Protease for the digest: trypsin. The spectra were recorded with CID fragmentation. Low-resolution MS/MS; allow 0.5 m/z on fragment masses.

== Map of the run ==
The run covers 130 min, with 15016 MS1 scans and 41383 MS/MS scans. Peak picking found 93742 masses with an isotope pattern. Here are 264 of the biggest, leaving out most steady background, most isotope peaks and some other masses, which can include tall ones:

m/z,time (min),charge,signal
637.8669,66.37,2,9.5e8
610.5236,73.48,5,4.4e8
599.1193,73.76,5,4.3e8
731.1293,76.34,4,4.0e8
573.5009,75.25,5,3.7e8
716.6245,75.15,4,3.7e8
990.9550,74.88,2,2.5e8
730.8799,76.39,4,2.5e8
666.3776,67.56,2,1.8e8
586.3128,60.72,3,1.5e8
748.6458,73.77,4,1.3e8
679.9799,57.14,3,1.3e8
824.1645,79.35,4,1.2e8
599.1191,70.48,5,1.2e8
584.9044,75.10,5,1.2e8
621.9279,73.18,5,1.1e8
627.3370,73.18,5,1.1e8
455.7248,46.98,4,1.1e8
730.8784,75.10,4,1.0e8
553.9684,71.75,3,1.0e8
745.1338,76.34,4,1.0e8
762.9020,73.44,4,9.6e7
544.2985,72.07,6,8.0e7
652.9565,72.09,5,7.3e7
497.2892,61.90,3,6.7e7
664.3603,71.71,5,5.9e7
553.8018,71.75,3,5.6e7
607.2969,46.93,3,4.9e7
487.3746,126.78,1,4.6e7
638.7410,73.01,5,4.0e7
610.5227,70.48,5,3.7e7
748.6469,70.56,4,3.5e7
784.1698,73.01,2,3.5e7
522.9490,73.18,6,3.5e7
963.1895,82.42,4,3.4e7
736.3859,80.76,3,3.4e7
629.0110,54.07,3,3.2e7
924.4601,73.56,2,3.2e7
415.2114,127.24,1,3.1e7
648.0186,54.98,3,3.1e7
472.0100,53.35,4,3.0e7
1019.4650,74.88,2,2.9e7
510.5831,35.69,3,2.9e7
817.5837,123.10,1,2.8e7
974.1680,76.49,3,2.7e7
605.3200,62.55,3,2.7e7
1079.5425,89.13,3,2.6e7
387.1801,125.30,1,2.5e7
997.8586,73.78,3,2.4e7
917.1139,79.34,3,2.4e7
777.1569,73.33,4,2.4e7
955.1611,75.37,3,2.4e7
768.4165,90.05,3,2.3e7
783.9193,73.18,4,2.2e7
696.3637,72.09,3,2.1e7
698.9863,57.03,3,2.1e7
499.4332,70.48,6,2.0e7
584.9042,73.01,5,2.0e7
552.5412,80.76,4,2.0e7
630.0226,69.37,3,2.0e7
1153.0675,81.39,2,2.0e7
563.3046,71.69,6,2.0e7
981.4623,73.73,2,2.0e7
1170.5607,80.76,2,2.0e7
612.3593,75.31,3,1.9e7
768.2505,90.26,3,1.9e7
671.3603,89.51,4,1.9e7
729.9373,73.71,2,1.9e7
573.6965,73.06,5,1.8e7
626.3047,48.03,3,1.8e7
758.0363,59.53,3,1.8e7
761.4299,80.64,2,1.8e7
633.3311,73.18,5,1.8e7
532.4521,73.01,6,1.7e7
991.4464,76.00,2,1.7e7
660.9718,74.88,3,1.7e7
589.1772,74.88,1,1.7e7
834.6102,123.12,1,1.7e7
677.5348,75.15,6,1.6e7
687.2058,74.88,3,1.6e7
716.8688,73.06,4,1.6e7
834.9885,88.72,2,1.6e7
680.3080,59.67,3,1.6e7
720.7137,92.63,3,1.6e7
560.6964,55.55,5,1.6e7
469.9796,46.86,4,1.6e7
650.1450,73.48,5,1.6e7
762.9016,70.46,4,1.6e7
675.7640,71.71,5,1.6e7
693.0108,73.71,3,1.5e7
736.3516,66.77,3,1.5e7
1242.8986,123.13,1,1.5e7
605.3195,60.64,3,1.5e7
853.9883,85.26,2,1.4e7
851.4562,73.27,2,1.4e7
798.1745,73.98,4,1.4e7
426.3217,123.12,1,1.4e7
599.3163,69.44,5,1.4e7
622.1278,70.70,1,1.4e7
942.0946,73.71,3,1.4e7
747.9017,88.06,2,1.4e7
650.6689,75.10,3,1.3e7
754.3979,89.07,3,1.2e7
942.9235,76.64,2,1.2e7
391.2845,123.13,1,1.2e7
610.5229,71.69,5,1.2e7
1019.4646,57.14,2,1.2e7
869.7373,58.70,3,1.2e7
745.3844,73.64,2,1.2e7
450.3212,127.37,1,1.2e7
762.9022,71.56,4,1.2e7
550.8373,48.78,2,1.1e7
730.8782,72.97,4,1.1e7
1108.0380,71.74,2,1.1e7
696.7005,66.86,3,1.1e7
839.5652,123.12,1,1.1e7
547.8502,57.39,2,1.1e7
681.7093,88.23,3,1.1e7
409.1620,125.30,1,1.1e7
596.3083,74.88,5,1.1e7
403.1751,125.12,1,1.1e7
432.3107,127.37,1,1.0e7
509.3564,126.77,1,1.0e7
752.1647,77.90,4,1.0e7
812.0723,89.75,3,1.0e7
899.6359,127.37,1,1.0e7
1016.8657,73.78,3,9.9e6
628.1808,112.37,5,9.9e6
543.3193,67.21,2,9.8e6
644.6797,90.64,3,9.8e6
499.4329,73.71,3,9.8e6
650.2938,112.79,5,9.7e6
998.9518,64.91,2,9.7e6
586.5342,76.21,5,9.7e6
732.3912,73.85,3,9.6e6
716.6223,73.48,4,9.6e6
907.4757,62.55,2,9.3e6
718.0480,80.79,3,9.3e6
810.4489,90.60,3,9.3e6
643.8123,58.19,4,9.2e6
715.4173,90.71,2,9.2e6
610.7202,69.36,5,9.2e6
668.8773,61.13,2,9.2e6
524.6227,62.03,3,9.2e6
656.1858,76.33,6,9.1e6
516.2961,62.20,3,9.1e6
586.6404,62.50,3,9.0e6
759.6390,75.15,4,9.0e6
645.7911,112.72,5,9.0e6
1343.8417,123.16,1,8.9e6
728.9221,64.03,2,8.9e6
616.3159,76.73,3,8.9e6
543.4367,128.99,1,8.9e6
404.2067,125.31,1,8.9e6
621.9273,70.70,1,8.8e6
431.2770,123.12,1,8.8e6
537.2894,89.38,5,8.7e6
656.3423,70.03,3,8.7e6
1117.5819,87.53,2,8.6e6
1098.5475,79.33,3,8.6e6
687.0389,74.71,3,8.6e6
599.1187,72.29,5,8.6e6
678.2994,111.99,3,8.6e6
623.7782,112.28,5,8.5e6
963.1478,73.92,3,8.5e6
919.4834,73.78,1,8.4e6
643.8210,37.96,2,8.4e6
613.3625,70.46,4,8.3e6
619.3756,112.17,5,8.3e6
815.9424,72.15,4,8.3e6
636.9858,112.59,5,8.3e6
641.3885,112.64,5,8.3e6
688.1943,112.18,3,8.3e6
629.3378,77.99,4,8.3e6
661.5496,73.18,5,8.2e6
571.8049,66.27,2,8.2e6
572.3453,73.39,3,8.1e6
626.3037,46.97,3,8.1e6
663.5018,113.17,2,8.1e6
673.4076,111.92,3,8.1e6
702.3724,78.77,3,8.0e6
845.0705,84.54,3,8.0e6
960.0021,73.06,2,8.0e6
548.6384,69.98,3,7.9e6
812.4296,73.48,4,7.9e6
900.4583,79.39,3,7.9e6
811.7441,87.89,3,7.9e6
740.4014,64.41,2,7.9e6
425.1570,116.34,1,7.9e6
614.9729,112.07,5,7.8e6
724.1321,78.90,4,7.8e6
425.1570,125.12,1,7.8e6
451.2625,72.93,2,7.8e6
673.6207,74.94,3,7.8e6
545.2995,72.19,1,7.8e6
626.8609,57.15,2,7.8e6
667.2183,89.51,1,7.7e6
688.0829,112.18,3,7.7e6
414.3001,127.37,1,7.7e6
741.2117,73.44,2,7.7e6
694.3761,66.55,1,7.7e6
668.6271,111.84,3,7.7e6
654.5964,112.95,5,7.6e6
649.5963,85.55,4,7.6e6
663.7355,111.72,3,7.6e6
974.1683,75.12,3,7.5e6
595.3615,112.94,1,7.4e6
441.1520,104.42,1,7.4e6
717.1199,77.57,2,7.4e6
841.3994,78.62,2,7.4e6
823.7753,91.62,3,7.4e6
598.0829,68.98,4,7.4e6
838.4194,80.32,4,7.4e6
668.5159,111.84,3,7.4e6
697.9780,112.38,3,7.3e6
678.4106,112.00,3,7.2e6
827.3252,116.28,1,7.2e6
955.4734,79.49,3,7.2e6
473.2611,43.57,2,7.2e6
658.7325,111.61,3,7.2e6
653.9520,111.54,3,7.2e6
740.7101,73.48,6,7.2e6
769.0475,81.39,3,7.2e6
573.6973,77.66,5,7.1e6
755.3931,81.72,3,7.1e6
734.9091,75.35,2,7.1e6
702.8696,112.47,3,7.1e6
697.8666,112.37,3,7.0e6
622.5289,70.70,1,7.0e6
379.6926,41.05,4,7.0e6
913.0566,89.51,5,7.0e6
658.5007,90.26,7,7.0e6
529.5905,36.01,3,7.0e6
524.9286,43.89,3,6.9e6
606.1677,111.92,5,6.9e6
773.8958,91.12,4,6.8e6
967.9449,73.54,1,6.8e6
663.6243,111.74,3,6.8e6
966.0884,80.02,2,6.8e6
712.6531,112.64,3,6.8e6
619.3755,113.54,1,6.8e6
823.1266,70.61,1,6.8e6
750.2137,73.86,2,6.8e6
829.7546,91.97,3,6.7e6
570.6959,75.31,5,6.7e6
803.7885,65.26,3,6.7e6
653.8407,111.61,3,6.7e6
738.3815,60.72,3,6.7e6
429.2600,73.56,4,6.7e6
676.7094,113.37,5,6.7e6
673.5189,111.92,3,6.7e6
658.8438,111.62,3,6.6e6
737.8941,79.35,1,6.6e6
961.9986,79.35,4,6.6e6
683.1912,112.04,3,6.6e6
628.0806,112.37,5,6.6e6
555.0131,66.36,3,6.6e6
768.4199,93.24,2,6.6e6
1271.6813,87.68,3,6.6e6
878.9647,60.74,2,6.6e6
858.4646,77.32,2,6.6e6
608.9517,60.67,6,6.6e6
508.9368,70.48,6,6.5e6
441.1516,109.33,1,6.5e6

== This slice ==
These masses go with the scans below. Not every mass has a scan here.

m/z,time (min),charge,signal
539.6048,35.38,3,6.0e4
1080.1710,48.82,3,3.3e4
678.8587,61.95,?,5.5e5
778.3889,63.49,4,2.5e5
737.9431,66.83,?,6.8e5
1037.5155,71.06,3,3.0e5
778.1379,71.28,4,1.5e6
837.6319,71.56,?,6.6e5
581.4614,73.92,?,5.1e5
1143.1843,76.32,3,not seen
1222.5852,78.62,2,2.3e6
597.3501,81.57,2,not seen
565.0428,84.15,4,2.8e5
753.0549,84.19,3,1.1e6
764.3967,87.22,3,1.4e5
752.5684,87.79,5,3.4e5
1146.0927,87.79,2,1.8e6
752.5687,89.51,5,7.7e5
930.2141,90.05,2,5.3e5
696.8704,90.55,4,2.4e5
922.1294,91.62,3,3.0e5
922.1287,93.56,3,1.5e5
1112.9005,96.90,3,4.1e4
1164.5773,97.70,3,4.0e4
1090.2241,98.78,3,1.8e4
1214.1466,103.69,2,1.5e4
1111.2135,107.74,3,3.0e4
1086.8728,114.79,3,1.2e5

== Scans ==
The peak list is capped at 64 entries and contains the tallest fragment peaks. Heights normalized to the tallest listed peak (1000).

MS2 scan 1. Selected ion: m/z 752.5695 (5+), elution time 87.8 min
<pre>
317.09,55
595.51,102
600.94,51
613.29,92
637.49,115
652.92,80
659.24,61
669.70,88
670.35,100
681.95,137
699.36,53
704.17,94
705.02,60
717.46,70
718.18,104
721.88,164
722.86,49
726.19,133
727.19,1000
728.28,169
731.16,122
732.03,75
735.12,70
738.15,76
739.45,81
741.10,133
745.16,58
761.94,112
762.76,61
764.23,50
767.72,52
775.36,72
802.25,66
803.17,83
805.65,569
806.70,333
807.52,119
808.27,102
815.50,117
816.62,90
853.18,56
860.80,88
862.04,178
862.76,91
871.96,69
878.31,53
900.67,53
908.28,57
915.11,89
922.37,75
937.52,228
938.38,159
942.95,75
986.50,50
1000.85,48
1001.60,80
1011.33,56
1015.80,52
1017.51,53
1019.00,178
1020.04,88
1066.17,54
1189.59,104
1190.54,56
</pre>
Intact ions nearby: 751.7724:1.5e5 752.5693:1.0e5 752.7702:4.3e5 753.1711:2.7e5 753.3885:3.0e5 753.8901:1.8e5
Candidate: C(cam)C(cam)TLPEDQRLPC(cam)VEDYLSAILNRVC(cam)LLH(cam)EK
Confidence: 0.30
Other possibilities: C(cam)C(cam)TLPEDQRLPC(cam)VEDYLSAILNRVC(cam)LLHE(cam)K (0.05)
The doubt is over which residue is modified.
Identified fragments, assuming the first: y9++ 613.29, y12++ 761.94, y13++ 805.65, y14++ 862.04, b10++ 637.49, b13++ 815.50, b16++ 1019.00, b8-H2O 986.50, b15++ or y7-H2O 937.52

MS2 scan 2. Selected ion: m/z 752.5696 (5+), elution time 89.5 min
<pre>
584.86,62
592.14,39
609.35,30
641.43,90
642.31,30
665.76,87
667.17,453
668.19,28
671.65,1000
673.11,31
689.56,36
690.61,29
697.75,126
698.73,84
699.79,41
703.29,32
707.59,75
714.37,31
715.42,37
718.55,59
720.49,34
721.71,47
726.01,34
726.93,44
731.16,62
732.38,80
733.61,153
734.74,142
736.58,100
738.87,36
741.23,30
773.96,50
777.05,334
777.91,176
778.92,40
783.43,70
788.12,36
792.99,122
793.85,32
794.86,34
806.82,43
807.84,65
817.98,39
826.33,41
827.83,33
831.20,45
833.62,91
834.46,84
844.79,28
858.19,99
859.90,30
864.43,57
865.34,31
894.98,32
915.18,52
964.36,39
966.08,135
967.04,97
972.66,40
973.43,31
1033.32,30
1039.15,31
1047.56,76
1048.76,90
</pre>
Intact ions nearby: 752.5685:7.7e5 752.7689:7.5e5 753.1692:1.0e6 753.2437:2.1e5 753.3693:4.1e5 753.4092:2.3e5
Candidate: (cam)-C(cam)C(cam)TLPEDQRLPC(cam)VEDYLSAILNRVC(cam)LLHEK
Confidence: 0.60
Identified fragments: y10++ 641.43, y12++ 733.61, y13++ 777.05, y14++ 833.62, b4 592.14, b10++ 665.76, b15++ 966.08

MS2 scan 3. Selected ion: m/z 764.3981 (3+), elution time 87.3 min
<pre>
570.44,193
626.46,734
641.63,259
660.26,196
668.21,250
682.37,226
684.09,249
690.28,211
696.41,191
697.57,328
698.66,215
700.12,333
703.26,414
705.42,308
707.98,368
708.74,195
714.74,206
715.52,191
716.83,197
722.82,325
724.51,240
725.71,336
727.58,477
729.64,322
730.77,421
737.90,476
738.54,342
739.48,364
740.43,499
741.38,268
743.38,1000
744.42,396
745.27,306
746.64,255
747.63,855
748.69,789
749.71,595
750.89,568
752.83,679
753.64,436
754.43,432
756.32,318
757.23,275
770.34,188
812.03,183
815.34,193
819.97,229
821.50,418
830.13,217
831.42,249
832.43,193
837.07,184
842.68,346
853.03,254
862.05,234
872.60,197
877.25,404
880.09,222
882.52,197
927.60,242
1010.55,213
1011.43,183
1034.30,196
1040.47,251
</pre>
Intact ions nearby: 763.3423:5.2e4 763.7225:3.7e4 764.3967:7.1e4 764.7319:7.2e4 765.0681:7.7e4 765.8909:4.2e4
Candidate: LLVDSQLLQQLYQDSDD(cam)LK
Confidence: 0.15
Other possibilities: LLVDSQLLQQLYQDSD(cam)DLK (0.15); LLVDSQLLQQLYQD(cam)SDDLK (0.10)
The doubt is over which residue is modified.
Identified fragments, assuming the first: y7 877.25, y8 1040.47, y10++ 641.63, y11++ 705.42, b9 1010.55, b11++ 626.46, b12++ 707.98, b8 or y14++ 882.52

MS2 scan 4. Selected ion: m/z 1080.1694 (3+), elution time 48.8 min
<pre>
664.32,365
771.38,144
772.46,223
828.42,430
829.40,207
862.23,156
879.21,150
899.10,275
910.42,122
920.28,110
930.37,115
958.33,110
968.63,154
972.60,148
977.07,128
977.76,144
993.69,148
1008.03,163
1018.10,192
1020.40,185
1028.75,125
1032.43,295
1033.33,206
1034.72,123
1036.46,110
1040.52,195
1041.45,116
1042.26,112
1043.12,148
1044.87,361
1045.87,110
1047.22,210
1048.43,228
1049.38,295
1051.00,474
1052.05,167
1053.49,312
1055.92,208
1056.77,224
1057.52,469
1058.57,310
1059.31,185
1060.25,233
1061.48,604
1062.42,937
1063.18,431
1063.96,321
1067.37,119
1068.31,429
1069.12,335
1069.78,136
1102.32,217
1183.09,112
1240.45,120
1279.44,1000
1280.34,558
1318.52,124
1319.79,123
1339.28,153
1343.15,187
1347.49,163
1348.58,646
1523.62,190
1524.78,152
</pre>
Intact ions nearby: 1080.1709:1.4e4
Candidate: QGSTAVHPQEATQSSWQEEVTQGPHSFQR picked at isotope +1
Confidence: 0.80
Identified fragments: y6 771.38, y7 828.42, y9 1057.52, y19++ 1102.32, y22++ 1279.44, y23++ 1347.49, b18++ 977.07, b26+++ 930.37, y9-NH3 1040.52, b7-NH3 664.32, b13-NH3 1318.52, y7 iso1 829.40, y9 iso1 1058.57

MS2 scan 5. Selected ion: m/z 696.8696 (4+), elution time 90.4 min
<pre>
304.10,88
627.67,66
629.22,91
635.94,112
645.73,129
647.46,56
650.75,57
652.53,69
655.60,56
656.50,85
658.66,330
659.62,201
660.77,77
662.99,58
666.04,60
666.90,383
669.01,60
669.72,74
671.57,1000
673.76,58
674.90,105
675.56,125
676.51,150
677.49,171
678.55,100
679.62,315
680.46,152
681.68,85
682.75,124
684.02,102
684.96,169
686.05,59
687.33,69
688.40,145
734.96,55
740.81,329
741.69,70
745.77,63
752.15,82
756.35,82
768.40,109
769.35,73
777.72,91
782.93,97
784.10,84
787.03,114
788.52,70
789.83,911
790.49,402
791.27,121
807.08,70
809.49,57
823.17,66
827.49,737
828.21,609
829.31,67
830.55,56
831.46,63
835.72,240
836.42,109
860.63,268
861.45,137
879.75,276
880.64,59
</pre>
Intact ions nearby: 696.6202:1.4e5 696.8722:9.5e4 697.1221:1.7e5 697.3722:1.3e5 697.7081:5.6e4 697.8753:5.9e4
Candidate: FGVLFQDDRC(cam)ANLFEALVGTLKAAK picked at isotope +1
Confidence: 0.35
Identified fragments: y7 688.40, y20+++ 740.81, y21+++ 789.83, y22+++ 827.49, y23+++ 860.63, b3 304.10, y24+++ or b24+++ 879.75

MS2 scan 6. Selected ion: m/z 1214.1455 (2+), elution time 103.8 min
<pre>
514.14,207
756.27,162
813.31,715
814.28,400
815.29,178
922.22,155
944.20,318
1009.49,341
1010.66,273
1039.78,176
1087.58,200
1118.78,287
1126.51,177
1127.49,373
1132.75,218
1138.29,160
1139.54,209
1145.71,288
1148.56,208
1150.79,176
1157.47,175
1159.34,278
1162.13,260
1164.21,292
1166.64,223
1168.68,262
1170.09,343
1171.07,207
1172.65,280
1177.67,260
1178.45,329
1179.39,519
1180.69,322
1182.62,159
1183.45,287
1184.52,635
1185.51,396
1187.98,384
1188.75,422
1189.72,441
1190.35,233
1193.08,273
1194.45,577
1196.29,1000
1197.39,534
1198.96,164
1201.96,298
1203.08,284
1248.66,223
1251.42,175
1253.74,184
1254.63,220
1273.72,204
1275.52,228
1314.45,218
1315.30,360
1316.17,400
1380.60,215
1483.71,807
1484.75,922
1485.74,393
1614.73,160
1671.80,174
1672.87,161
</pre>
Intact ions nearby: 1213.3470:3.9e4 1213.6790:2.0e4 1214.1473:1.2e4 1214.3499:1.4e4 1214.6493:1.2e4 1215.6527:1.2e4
Candidate: (cam)-DIEVLEGMPLFAELSGNLVPVK
Confidence: 0.30
Identified fragments: y11 1126.51, y12 1273.72, y14 1483.71, y16 1671.80, b4 514.14, b6 756.27, b8 944.20, y8 or b7 813.31, y15 or b14 1614.73, y14 iso1 1484.75, y16 iso1 1672.87

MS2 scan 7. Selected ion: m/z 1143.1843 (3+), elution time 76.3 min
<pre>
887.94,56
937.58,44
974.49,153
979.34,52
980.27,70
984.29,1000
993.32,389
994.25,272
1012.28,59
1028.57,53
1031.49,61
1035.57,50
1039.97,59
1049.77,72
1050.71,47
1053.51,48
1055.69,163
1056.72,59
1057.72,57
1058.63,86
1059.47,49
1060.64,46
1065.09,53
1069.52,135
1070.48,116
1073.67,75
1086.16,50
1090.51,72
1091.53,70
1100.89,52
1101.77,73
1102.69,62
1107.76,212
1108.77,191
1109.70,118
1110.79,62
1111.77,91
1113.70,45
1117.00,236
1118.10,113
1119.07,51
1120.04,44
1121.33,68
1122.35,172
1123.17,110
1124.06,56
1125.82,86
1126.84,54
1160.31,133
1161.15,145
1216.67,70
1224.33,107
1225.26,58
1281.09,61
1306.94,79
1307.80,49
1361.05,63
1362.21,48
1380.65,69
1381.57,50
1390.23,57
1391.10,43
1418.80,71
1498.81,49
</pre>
Candidate: ESESC(cam)DC(cam)LQGFQIVH(cam)SLGGGTGSGMGTLLMNK
Confidence: 0.20
Other possibilities: ESESC(cam)DC(cam)LQGFQIVHSLGGGTGSGM(cam)GTLLMNK (0.10); ESESC(cam)DC(cam)LQGFQIVHSLGGGTGSGMGTLLM(cam)NK (0.05)
The doubt is over which residue is modified.
Identified fragments, assuming the first: y15 1380.65, y18++ 887.94, y23++ 1160.31, y24++ 1224.33, y15 iso1 1381.57

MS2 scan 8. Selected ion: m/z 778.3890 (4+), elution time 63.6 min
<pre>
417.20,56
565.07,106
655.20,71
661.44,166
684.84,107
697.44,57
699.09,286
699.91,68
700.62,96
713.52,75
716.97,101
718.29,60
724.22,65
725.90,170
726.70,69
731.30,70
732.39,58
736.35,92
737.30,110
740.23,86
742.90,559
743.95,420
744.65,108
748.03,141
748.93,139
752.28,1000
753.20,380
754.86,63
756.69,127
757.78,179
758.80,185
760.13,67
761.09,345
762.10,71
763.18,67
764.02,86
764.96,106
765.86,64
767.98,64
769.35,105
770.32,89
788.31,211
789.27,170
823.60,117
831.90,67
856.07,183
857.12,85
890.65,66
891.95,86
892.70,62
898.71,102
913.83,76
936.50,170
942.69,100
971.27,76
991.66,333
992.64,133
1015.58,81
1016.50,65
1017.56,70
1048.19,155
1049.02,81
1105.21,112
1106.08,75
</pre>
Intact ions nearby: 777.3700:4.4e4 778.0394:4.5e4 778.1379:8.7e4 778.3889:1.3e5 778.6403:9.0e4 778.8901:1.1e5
Candidate: HQAFENEVN(deam)GRAEQVDGVINLGNSLIER picked at isotope +1
Confidence: 0.45
Other possibilities: HQ(deam)AFENEVNGRAEQVDGVINLGNSLIER picked at isotope +1 (0.15); HQAFENEVN(deam)GR(cit)AEQVDGVINLGNSLIER (0.10)
Identified fragments, assuming the first: y3 417.20, y6 731.30, y7 788.31, y9 1015.58, y13++ 700.62, y21+++ 752.28, b15++ 856.07, b19++ 1048.19, b20++ 1105.21, b20+++ 737.30, b25+++ 898.71, y10++ or b15-H2O+++ 565.07, b18++ or y27+++ 991.66, y9 iso1 1016.50

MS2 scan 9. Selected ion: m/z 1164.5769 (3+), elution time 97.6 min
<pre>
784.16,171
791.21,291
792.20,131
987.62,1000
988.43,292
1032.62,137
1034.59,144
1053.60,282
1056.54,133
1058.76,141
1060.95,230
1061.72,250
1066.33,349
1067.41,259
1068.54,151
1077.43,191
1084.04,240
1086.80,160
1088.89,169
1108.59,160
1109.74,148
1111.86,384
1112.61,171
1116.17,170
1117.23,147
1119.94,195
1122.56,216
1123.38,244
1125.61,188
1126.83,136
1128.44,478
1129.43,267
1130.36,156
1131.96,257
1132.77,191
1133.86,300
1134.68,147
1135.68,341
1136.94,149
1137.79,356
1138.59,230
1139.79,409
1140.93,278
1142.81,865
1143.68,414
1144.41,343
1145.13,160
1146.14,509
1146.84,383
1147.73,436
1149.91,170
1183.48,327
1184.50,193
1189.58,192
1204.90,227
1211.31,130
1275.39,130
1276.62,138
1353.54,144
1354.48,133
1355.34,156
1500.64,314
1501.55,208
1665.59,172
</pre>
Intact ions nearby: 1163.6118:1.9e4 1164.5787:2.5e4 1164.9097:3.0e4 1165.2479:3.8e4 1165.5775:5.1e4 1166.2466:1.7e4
Candidate: (cam)-IWDVNVNSVVSTFPMGSNVLDQQLGC(cam)LWQK
Confidence: 0.35
Identified fragments: y6 791.21, y8 1032.62, y17++ 987.62, y18++ 1060.95, y19++ 1111.86, y21++ 1204.90, b10 1183.48, y6 iso1 792.20, b10 iso1 1184.50

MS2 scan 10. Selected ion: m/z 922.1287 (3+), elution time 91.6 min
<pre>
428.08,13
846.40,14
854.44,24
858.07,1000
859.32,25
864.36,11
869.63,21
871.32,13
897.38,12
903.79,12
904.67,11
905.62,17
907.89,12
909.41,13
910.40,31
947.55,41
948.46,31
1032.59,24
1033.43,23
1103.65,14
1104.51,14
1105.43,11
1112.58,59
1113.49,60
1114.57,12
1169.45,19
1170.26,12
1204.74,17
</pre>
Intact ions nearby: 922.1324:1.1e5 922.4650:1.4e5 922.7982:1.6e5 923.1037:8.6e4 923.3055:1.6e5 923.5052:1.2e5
Candidate: DLQAIC(cam)GLSC(cam)DELSSM(cam)VLELKGLR
Confidence: 0.15
Other possibilities: DLQAIC(cam)GLSC(cam)D(cam)ELSSMVLELKGLR (0.10); DLQAIC(cam)GLSC(cam)DE(cam)LSSMVLELKGLR (0.05); DLQAIC(cam)GLSC(cam)DELSSMVLELK(cam)GLR (0.05)
The doubt is over which residue is modified.
Identified fragments, assuming the first: y16++ 947.55, y18++ 1032.59, y19++ 1112.58, b8-NH3 854.44

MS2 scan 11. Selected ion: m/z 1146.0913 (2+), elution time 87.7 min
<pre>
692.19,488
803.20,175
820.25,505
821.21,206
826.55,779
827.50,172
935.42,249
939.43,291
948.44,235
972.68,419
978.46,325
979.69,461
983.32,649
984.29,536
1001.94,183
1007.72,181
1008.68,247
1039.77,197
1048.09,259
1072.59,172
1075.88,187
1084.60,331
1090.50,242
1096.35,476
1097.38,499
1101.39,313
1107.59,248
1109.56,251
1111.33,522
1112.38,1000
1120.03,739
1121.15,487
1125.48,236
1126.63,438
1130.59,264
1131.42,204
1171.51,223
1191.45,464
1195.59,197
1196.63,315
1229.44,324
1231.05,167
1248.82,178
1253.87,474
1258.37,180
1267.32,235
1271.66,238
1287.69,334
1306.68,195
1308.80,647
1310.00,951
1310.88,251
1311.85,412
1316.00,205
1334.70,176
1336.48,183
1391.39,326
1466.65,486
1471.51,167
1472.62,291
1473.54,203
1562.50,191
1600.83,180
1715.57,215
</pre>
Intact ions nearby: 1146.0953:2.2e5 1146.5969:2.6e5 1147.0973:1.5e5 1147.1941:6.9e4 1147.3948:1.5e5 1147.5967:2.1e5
Candidate: (cam)-LLVDSQLLQQLYQDSDDLK
Confidence: 0.40
Identified fragments: y6 692.19, y7 820.25, y8 983.32, y9 1096.35, b8 939.43, b10 1195.59, b11 1308.80, y7-NH3 803.20, y7 iso1 821.21

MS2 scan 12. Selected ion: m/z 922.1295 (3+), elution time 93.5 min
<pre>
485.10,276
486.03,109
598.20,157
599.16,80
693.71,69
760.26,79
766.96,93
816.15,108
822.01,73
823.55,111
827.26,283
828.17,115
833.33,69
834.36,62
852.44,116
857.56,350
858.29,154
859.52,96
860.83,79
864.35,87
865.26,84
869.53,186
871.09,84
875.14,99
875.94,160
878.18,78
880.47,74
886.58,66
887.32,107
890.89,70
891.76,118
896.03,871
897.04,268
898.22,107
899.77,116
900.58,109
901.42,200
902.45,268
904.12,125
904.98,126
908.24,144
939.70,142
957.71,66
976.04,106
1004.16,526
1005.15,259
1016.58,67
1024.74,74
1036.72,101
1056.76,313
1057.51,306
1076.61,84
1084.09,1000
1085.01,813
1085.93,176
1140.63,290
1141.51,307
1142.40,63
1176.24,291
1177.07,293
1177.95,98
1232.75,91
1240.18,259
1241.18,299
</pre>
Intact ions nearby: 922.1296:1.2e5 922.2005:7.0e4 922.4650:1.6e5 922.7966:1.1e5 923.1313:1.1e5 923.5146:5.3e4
Candidate: (cam)-DLQAIC(cam)GLSC(cam)DELSSMVLELKGLR
Confidence: 0.30
Other possibilities: D(cam)LQAIC(cam)GLSC(cam)DELSSMVLELKGLR (0.05)
The doubt is over which residue is modified.
Identified fragments, assuming the first: y11 1232.75, y15++ 875.94, y18++ 1004.16, y19++ 1084.09, y20++ 1140.63, y21++ 1176.24, y22++ 1240.18, y22+++ 827.26, b4 485.10, b5 598.20, b13++ 766.96, b18-H2O++ 1016.58, b4 iso1 486.03, b5 iso1 599.16

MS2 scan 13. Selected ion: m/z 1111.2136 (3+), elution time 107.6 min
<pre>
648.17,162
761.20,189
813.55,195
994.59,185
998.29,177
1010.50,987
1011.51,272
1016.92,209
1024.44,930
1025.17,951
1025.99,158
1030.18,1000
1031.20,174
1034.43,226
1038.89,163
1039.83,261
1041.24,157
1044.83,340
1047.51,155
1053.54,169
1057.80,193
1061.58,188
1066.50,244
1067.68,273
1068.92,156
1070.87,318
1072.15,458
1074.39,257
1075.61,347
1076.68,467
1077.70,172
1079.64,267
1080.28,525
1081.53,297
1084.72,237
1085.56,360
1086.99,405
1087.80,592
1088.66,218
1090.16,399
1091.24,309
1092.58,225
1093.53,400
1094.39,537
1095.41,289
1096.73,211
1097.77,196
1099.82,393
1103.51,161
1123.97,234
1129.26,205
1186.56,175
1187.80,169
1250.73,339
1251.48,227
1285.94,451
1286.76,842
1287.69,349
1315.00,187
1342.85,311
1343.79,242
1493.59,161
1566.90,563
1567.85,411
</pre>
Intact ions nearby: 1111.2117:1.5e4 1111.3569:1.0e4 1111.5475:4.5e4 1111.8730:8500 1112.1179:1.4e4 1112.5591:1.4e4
Candidate: (cam)-AAFDDAIAELDTLSEESYKDSTLIM(ox)QLLR
Confidence: 0.30
Identified fragments: y18++ 1072.15, y20++ 1186.56, y21++ 1250.73, y22++ 1285.94, y23++ 1342.85, y26++ 1493.59, y27++ 1566.90, b6 648.17, b7 761.20, b10 1074.39

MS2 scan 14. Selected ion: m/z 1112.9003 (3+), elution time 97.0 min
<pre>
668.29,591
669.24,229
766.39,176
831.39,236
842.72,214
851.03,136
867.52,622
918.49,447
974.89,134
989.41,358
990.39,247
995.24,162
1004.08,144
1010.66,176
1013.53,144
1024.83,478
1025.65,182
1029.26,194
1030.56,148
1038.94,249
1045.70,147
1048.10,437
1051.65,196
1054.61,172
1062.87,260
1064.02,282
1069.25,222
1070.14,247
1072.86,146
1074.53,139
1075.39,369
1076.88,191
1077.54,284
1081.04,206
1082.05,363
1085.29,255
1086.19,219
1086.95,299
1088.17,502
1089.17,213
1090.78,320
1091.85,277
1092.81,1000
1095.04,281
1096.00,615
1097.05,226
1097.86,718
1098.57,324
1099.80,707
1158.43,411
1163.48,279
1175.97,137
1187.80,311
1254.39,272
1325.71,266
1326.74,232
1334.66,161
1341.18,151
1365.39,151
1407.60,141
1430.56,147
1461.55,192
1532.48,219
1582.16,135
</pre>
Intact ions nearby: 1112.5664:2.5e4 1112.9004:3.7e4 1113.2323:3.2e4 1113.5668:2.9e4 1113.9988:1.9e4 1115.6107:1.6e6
Candidate: DSVNPGVMVLLSC(cam)GALSSTC(cam)GQLASYPLALVR picked at isotope +1
Confidence: 0.50
Other possibilities: DSVNPGVMVLLSC(cam)GALSSTC(cam)GQ(deam)LASYPLALVR (0.05)
Identified fragments, assuming the first: y6 668.29, y7 831.39, y9 989.41, y20++ 1062.87, b17++ 851.03, b20++ 1024.83, y8 or y17++ 918.49, b26++ or y25++ 1334.66, y13-NH3 or b28-H2O++ 1430.56, y9 iso1 990.39

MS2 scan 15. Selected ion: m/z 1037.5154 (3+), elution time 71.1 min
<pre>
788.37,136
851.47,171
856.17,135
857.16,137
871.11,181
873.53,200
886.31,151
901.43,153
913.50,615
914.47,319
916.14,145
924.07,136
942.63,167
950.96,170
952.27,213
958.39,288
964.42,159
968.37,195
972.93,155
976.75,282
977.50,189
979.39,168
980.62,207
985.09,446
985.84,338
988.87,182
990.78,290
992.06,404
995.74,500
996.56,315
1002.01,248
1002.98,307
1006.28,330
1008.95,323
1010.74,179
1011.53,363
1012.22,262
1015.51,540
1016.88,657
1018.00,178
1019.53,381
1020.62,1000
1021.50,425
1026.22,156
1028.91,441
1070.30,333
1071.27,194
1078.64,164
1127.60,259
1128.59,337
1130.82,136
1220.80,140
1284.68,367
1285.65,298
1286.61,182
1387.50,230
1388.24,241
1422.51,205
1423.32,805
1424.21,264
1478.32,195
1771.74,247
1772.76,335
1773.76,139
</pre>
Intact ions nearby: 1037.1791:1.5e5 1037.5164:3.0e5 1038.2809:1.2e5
Candidate: HQAFEN(deam)EVN(deam)GRAEQVDGVINLGNSLIER
Confidence: 0.40
Other possibilities: HQAFENEVN(deam)GRAEQ(deam)VDGVINLGNSLIER (0.20); HQAFENEVN(deam)GRAEQVDGVINLGNSLIER picked at isotope +1 (0.10); HQ(deam)AFENEVN(deam)GRAEQVDGVINLGNSLIER (0.05)
Identified fragments, assuming the first: y7 788.37, y8 901.43, y9 1015.51, y10 1128.59, y12 1284.68, y19++ 1020.62, y21++ 1127.60, y26++ 1423.32, b17++ 942.63, y27-H2O++ 1478.32, b18++ or y18++ 992.06, y12 iso1 1285.65

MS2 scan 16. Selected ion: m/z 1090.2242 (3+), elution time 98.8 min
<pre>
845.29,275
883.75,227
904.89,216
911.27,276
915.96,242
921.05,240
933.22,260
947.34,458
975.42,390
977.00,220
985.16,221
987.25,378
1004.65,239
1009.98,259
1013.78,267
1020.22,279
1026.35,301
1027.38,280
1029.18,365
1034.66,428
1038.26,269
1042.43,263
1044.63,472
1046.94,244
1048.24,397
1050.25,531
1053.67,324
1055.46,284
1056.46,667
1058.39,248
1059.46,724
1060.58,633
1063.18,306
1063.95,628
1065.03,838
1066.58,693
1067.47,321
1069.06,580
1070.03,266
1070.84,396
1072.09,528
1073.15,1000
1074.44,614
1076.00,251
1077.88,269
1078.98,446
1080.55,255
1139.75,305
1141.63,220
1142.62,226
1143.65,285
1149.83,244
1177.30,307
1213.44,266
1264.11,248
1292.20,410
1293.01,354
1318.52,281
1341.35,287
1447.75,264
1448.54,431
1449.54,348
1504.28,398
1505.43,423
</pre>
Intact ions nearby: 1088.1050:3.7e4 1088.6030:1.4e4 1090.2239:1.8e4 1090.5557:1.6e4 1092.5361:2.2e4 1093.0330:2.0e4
Candidate: (cam)-LELAQYREVAAFAQFGSDLDAATQQLLSR
Confidence: 0.35
Identified fragments: y7 845.29, y9 987.25, y17++ 911.27, y19++ 1020.22, y20++ 1055.46, b12 1448.54, b20++ 1141.63, b21++ 1177.30, b26++ 1447.75, b27++ 1504.28, b8-H2O 1042.43, b10-NH3 1213.44, b12 iso1 1449.54

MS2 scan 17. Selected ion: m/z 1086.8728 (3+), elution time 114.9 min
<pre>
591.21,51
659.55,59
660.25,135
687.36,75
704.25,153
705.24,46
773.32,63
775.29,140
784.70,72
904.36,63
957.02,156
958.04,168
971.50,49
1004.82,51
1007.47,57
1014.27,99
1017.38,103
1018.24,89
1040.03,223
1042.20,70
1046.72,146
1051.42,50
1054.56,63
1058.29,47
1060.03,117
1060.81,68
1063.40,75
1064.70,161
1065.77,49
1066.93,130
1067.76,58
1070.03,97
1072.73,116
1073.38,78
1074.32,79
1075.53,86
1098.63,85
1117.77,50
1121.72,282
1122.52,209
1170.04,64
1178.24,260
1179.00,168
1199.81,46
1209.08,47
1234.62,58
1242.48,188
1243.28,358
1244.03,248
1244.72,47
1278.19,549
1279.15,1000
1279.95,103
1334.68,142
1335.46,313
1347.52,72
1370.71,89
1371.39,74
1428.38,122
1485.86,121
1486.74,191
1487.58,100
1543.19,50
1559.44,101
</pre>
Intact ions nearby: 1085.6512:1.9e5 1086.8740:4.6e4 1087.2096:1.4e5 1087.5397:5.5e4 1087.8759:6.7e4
Candidate: AAFDDAIAELDTLSEESYKDSTLIMQLLR
Confidence: 0.99
Identified fragments: y5 660.25, y6 773.32, y11++ 659.55, y16++ 957.02, y19++ 1121.72, y21++ 1242.48, y22++ 1278.19, y23++ 1334.68, y24++ 1370.71, b6 591.21, b7 704.25, b8 775.29, b9 904.36, b10 1017.38, b18++ 971.50, b23++ 1244.03, y20++ or b22-H2O++ 1178.24, b7 iso1 705.24

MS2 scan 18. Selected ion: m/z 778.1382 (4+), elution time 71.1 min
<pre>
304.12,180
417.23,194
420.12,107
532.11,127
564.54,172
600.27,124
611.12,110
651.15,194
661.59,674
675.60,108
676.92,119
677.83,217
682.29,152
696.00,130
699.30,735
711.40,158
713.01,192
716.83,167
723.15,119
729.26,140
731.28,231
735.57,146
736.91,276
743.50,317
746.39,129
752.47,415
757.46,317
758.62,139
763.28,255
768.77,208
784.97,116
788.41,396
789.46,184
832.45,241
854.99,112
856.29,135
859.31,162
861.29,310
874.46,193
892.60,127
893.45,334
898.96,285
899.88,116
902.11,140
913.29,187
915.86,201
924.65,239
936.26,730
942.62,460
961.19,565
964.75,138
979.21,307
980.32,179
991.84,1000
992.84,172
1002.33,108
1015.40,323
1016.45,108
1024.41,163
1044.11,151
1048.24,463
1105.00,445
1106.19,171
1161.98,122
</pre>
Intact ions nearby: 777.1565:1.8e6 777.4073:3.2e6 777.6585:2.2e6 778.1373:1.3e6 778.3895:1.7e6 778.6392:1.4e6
Candidate: HQAFENEVNGR(cit)AEQVDGVINLGNSLIER
Confidence: 0.40
Other possibilities: HQAFENEVN(deam)GRAEQVDGVINLGNSLIER (0.20); HQAFENEVNGRAEQ(deam)VDGVINLGNSLIER (0.10)
The doubt is over which residue is modified.
Identified fragments, assuming the first: y2 304.12, y3 417.23, y6 731.28, y7 788.41, y9 1015.40, b7 856.29, b12++ 677.83, b16++ 913.29, b18+++ 661.59, b19++ 1048.24, b20++ 1105.00, b26+++ 936.26, b27+++ 979.21, y5-NH3 600.27, b19+++ or a6 699.30, b18++ or y27+++ 991.84, y7 iso1 789.46, y9 iso1 1016.45

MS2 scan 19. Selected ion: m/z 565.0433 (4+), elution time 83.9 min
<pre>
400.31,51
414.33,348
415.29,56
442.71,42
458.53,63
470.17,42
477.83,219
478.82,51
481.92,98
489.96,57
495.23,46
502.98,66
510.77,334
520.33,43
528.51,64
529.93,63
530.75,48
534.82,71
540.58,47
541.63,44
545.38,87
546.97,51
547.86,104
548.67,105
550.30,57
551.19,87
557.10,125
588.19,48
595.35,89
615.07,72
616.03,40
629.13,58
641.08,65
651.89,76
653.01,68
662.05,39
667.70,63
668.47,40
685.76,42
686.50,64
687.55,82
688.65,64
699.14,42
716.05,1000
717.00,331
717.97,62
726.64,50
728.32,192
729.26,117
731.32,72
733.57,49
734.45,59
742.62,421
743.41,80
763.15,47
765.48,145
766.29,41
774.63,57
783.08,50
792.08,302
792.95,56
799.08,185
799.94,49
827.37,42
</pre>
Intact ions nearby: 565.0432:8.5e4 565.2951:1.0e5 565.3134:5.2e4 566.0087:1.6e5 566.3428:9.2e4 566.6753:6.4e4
Candidate: KELDELVGAIEEHFFQPQK
Confidence: 0.99
Identified fragments: y9++ 595.35, y11++ 687.55, y12++ 716.05, y12+++ 477.83, y13++ 765.48, y13+++ 510.77, y14+++ 548.67, b6 728.32, b7 827.37, b7++ 414.33, b6 iso1 729.26

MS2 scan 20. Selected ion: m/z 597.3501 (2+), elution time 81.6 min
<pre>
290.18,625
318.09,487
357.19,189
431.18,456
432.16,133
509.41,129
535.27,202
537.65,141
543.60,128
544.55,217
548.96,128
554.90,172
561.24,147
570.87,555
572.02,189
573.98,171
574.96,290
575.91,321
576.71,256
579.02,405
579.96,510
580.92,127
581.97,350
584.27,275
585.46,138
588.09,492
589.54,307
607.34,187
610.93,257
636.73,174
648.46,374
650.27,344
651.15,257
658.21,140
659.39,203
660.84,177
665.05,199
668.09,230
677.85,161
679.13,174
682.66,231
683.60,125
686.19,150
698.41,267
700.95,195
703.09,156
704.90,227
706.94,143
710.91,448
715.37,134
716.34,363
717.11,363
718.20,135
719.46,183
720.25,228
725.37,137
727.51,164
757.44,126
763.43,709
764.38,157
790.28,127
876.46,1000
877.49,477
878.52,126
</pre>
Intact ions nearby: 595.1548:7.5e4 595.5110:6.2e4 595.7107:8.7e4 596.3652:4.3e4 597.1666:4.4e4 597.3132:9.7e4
Candidate: (cam)-LFLIDFGLAK
Confidence: 0.35
Identified fragments: y5 535.27, y6 650.27, y7 763.43, y8 876.46, b2 318.09, b3 431.18, b5 659.39, a2 290.18, p-H2O++ 588.09, b3 iso1 432.16, y7 iso1 764.38, y8 iso1 877.49

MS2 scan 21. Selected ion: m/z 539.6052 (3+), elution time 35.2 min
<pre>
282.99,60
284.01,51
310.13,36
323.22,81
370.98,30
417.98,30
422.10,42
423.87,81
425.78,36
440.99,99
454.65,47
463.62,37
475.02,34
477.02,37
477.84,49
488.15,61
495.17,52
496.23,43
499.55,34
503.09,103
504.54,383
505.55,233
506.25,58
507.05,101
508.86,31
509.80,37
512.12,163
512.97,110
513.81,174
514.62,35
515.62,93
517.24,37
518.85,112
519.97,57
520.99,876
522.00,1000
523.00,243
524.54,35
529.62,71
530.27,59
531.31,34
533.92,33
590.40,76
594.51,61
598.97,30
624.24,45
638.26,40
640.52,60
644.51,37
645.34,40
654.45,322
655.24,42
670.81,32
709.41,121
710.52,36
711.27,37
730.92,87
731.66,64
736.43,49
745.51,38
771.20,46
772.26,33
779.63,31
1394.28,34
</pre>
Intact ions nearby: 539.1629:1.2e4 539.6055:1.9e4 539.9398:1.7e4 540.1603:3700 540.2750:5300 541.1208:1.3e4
Candidate: RPPLC(cam)FHN(deam)GVQYK
Confidence: 0.98
Identified fragments: y2 310.13, y5 594.51, y6 709.41, y7++ 423.87, y12++ 730.92, b5 624.24, b7++ 454.65, b8++ 512.12, b10++ 590.40, b11++ 654.45, a3 323.22, y6 iso1 710.52

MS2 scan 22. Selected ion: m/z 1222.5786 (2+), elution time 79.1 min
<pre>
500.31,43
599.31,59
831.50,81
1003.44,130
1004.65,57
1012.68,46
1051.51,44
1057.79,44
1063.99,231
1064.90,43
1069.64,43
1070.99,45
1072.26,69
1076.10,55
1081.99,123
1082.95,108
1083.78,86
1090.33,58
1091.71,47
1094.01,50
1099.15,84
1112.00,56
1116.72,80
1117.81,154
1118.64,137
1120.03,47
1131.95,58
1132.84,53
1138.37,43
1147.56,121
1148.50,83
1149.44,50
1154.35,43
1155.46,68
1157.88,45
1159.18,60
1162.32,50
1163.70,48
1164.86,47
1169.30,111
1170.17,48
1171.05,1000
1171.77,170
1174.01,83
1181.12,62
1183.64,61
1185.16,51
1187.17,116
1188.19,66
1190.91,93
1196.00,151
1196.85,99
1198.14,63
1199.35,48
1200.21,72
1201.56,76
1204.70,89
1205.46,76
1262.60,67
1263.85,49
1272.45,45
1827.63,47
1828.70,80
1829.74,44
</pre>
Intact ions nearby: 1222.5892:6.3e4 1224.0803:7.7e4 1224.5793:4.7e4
Candidate: Q(deam)QFLVYC(cam)EIDGSGN(deam)GWTVLQK
Confidence: 0.55
Other possibilities: QQFLVYC(cam)EIDGSGN(deam)GWTVLQK picked at isotope +1 (0.25)
Either deamidation, or the instrument picked a heavier isotope.
Identified fragments, assuming the first: y7 831.50, y9 1003.44, y11 1147.56, y12 1262.60, y19++ 1094.01, b8 1069.64, b4-H2O 500.31, b5-H2O 599.31, b8-H2O 1051.51, a16 1828.70, y11 iso1 1148.50

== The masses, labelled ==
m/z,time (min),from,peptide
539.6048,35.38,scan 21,RPPLC(cam)FHN(deam)GVQYK
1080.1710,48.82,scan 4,QGSTAVHPQEATQSSWQEEVTQGPHSFQR picked at isotope +1 (uncertain)
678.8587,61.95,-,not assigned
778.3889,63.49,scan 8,HQAFENEVN(deam)GRAEQVDGVINLGNSLIER picked at isotope +1 (only a guess)
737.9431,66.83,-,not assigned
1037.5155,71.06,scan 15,HQAFEN(deam)EVN(deam)GRAEQVDGVINLGNSLIER (only a guess)
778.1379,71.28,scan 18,HQAFENEVNGR(cit)AEQVDGVINLGNSLIER (only a guess)
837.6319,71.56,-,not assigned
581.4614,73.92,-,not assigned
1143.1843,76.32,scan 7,ESESC(cam)DC(cam)LQGFQIVH(cam)SLGGGTGSGMGTLLMNK (only a guess)
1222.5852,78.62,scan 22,Q(deam)QFLVYC(cam)EIDGSGN(deam)GWTVLQK (uncertain)
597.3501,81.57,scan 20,(cam)-LFLIDFGLAK (only a guess)
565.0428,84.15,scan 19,KELDELVGAIEEHFFQPQK
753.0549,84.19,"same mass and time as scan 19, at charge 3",KELDELVGAIEEHFFQPQK
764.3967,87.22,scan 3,LLVDSQLLQQLYQDSDD(cam)LK (only a guess)
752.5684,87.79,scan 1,C(cam)C(cam)TLPEDQRLPC(cam)VEDYLSAILNRVC(cam)LLH(cam)EK (only a guess)
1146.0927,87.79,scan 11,(cam)-LLVDSQLLQQLYQDSDDLK (only a guess)
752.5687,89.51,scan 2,(cam)-C(cam)C(cam)TLPEDQRLPC(cam)VEDYLSAILNRVC(cam)LLHEK (uncertain)
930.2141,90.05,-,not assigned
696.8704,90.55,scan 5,FGVLFQDDRC(cam)ANLFEALVGTLKAAK picked at isotope +1 (only a guess)
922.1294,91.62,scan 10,DLQAIC(cam)GLSC(cam)DELSSM(cam)VLELKGLR (only a guess)
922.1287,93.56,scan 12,(cam)-DLQAIC(cam)GLSC(cam)DELSSMVLELKGLR (only a guess)
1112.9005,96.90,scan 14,DSVNPGVMVLLSC(cam)GALSSTC(cam)GQLASYPLALVR picked at isotope +1 (only a guess)
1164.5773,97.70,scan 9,(cam)-IWDVNVNSVVSTFPMGSNVLDQQLGC(cam)LWQK (only a guess)
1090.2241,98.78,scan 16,(cam)-LELAQYREVAAFAQFGSDLDAATQQLLSR (only a guess)
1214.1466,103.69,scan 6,(cam)-DIEVLEGMPLFAELSGNLVPVK (only a guess)
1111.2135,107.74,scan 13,(cam)-AAFDDAIAELDTLSEESYKDSTLIM(ox)QLLR (only a guess)
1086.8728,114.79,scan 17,AAFDDAIAELDTLSEESYKDSTLIMQLLR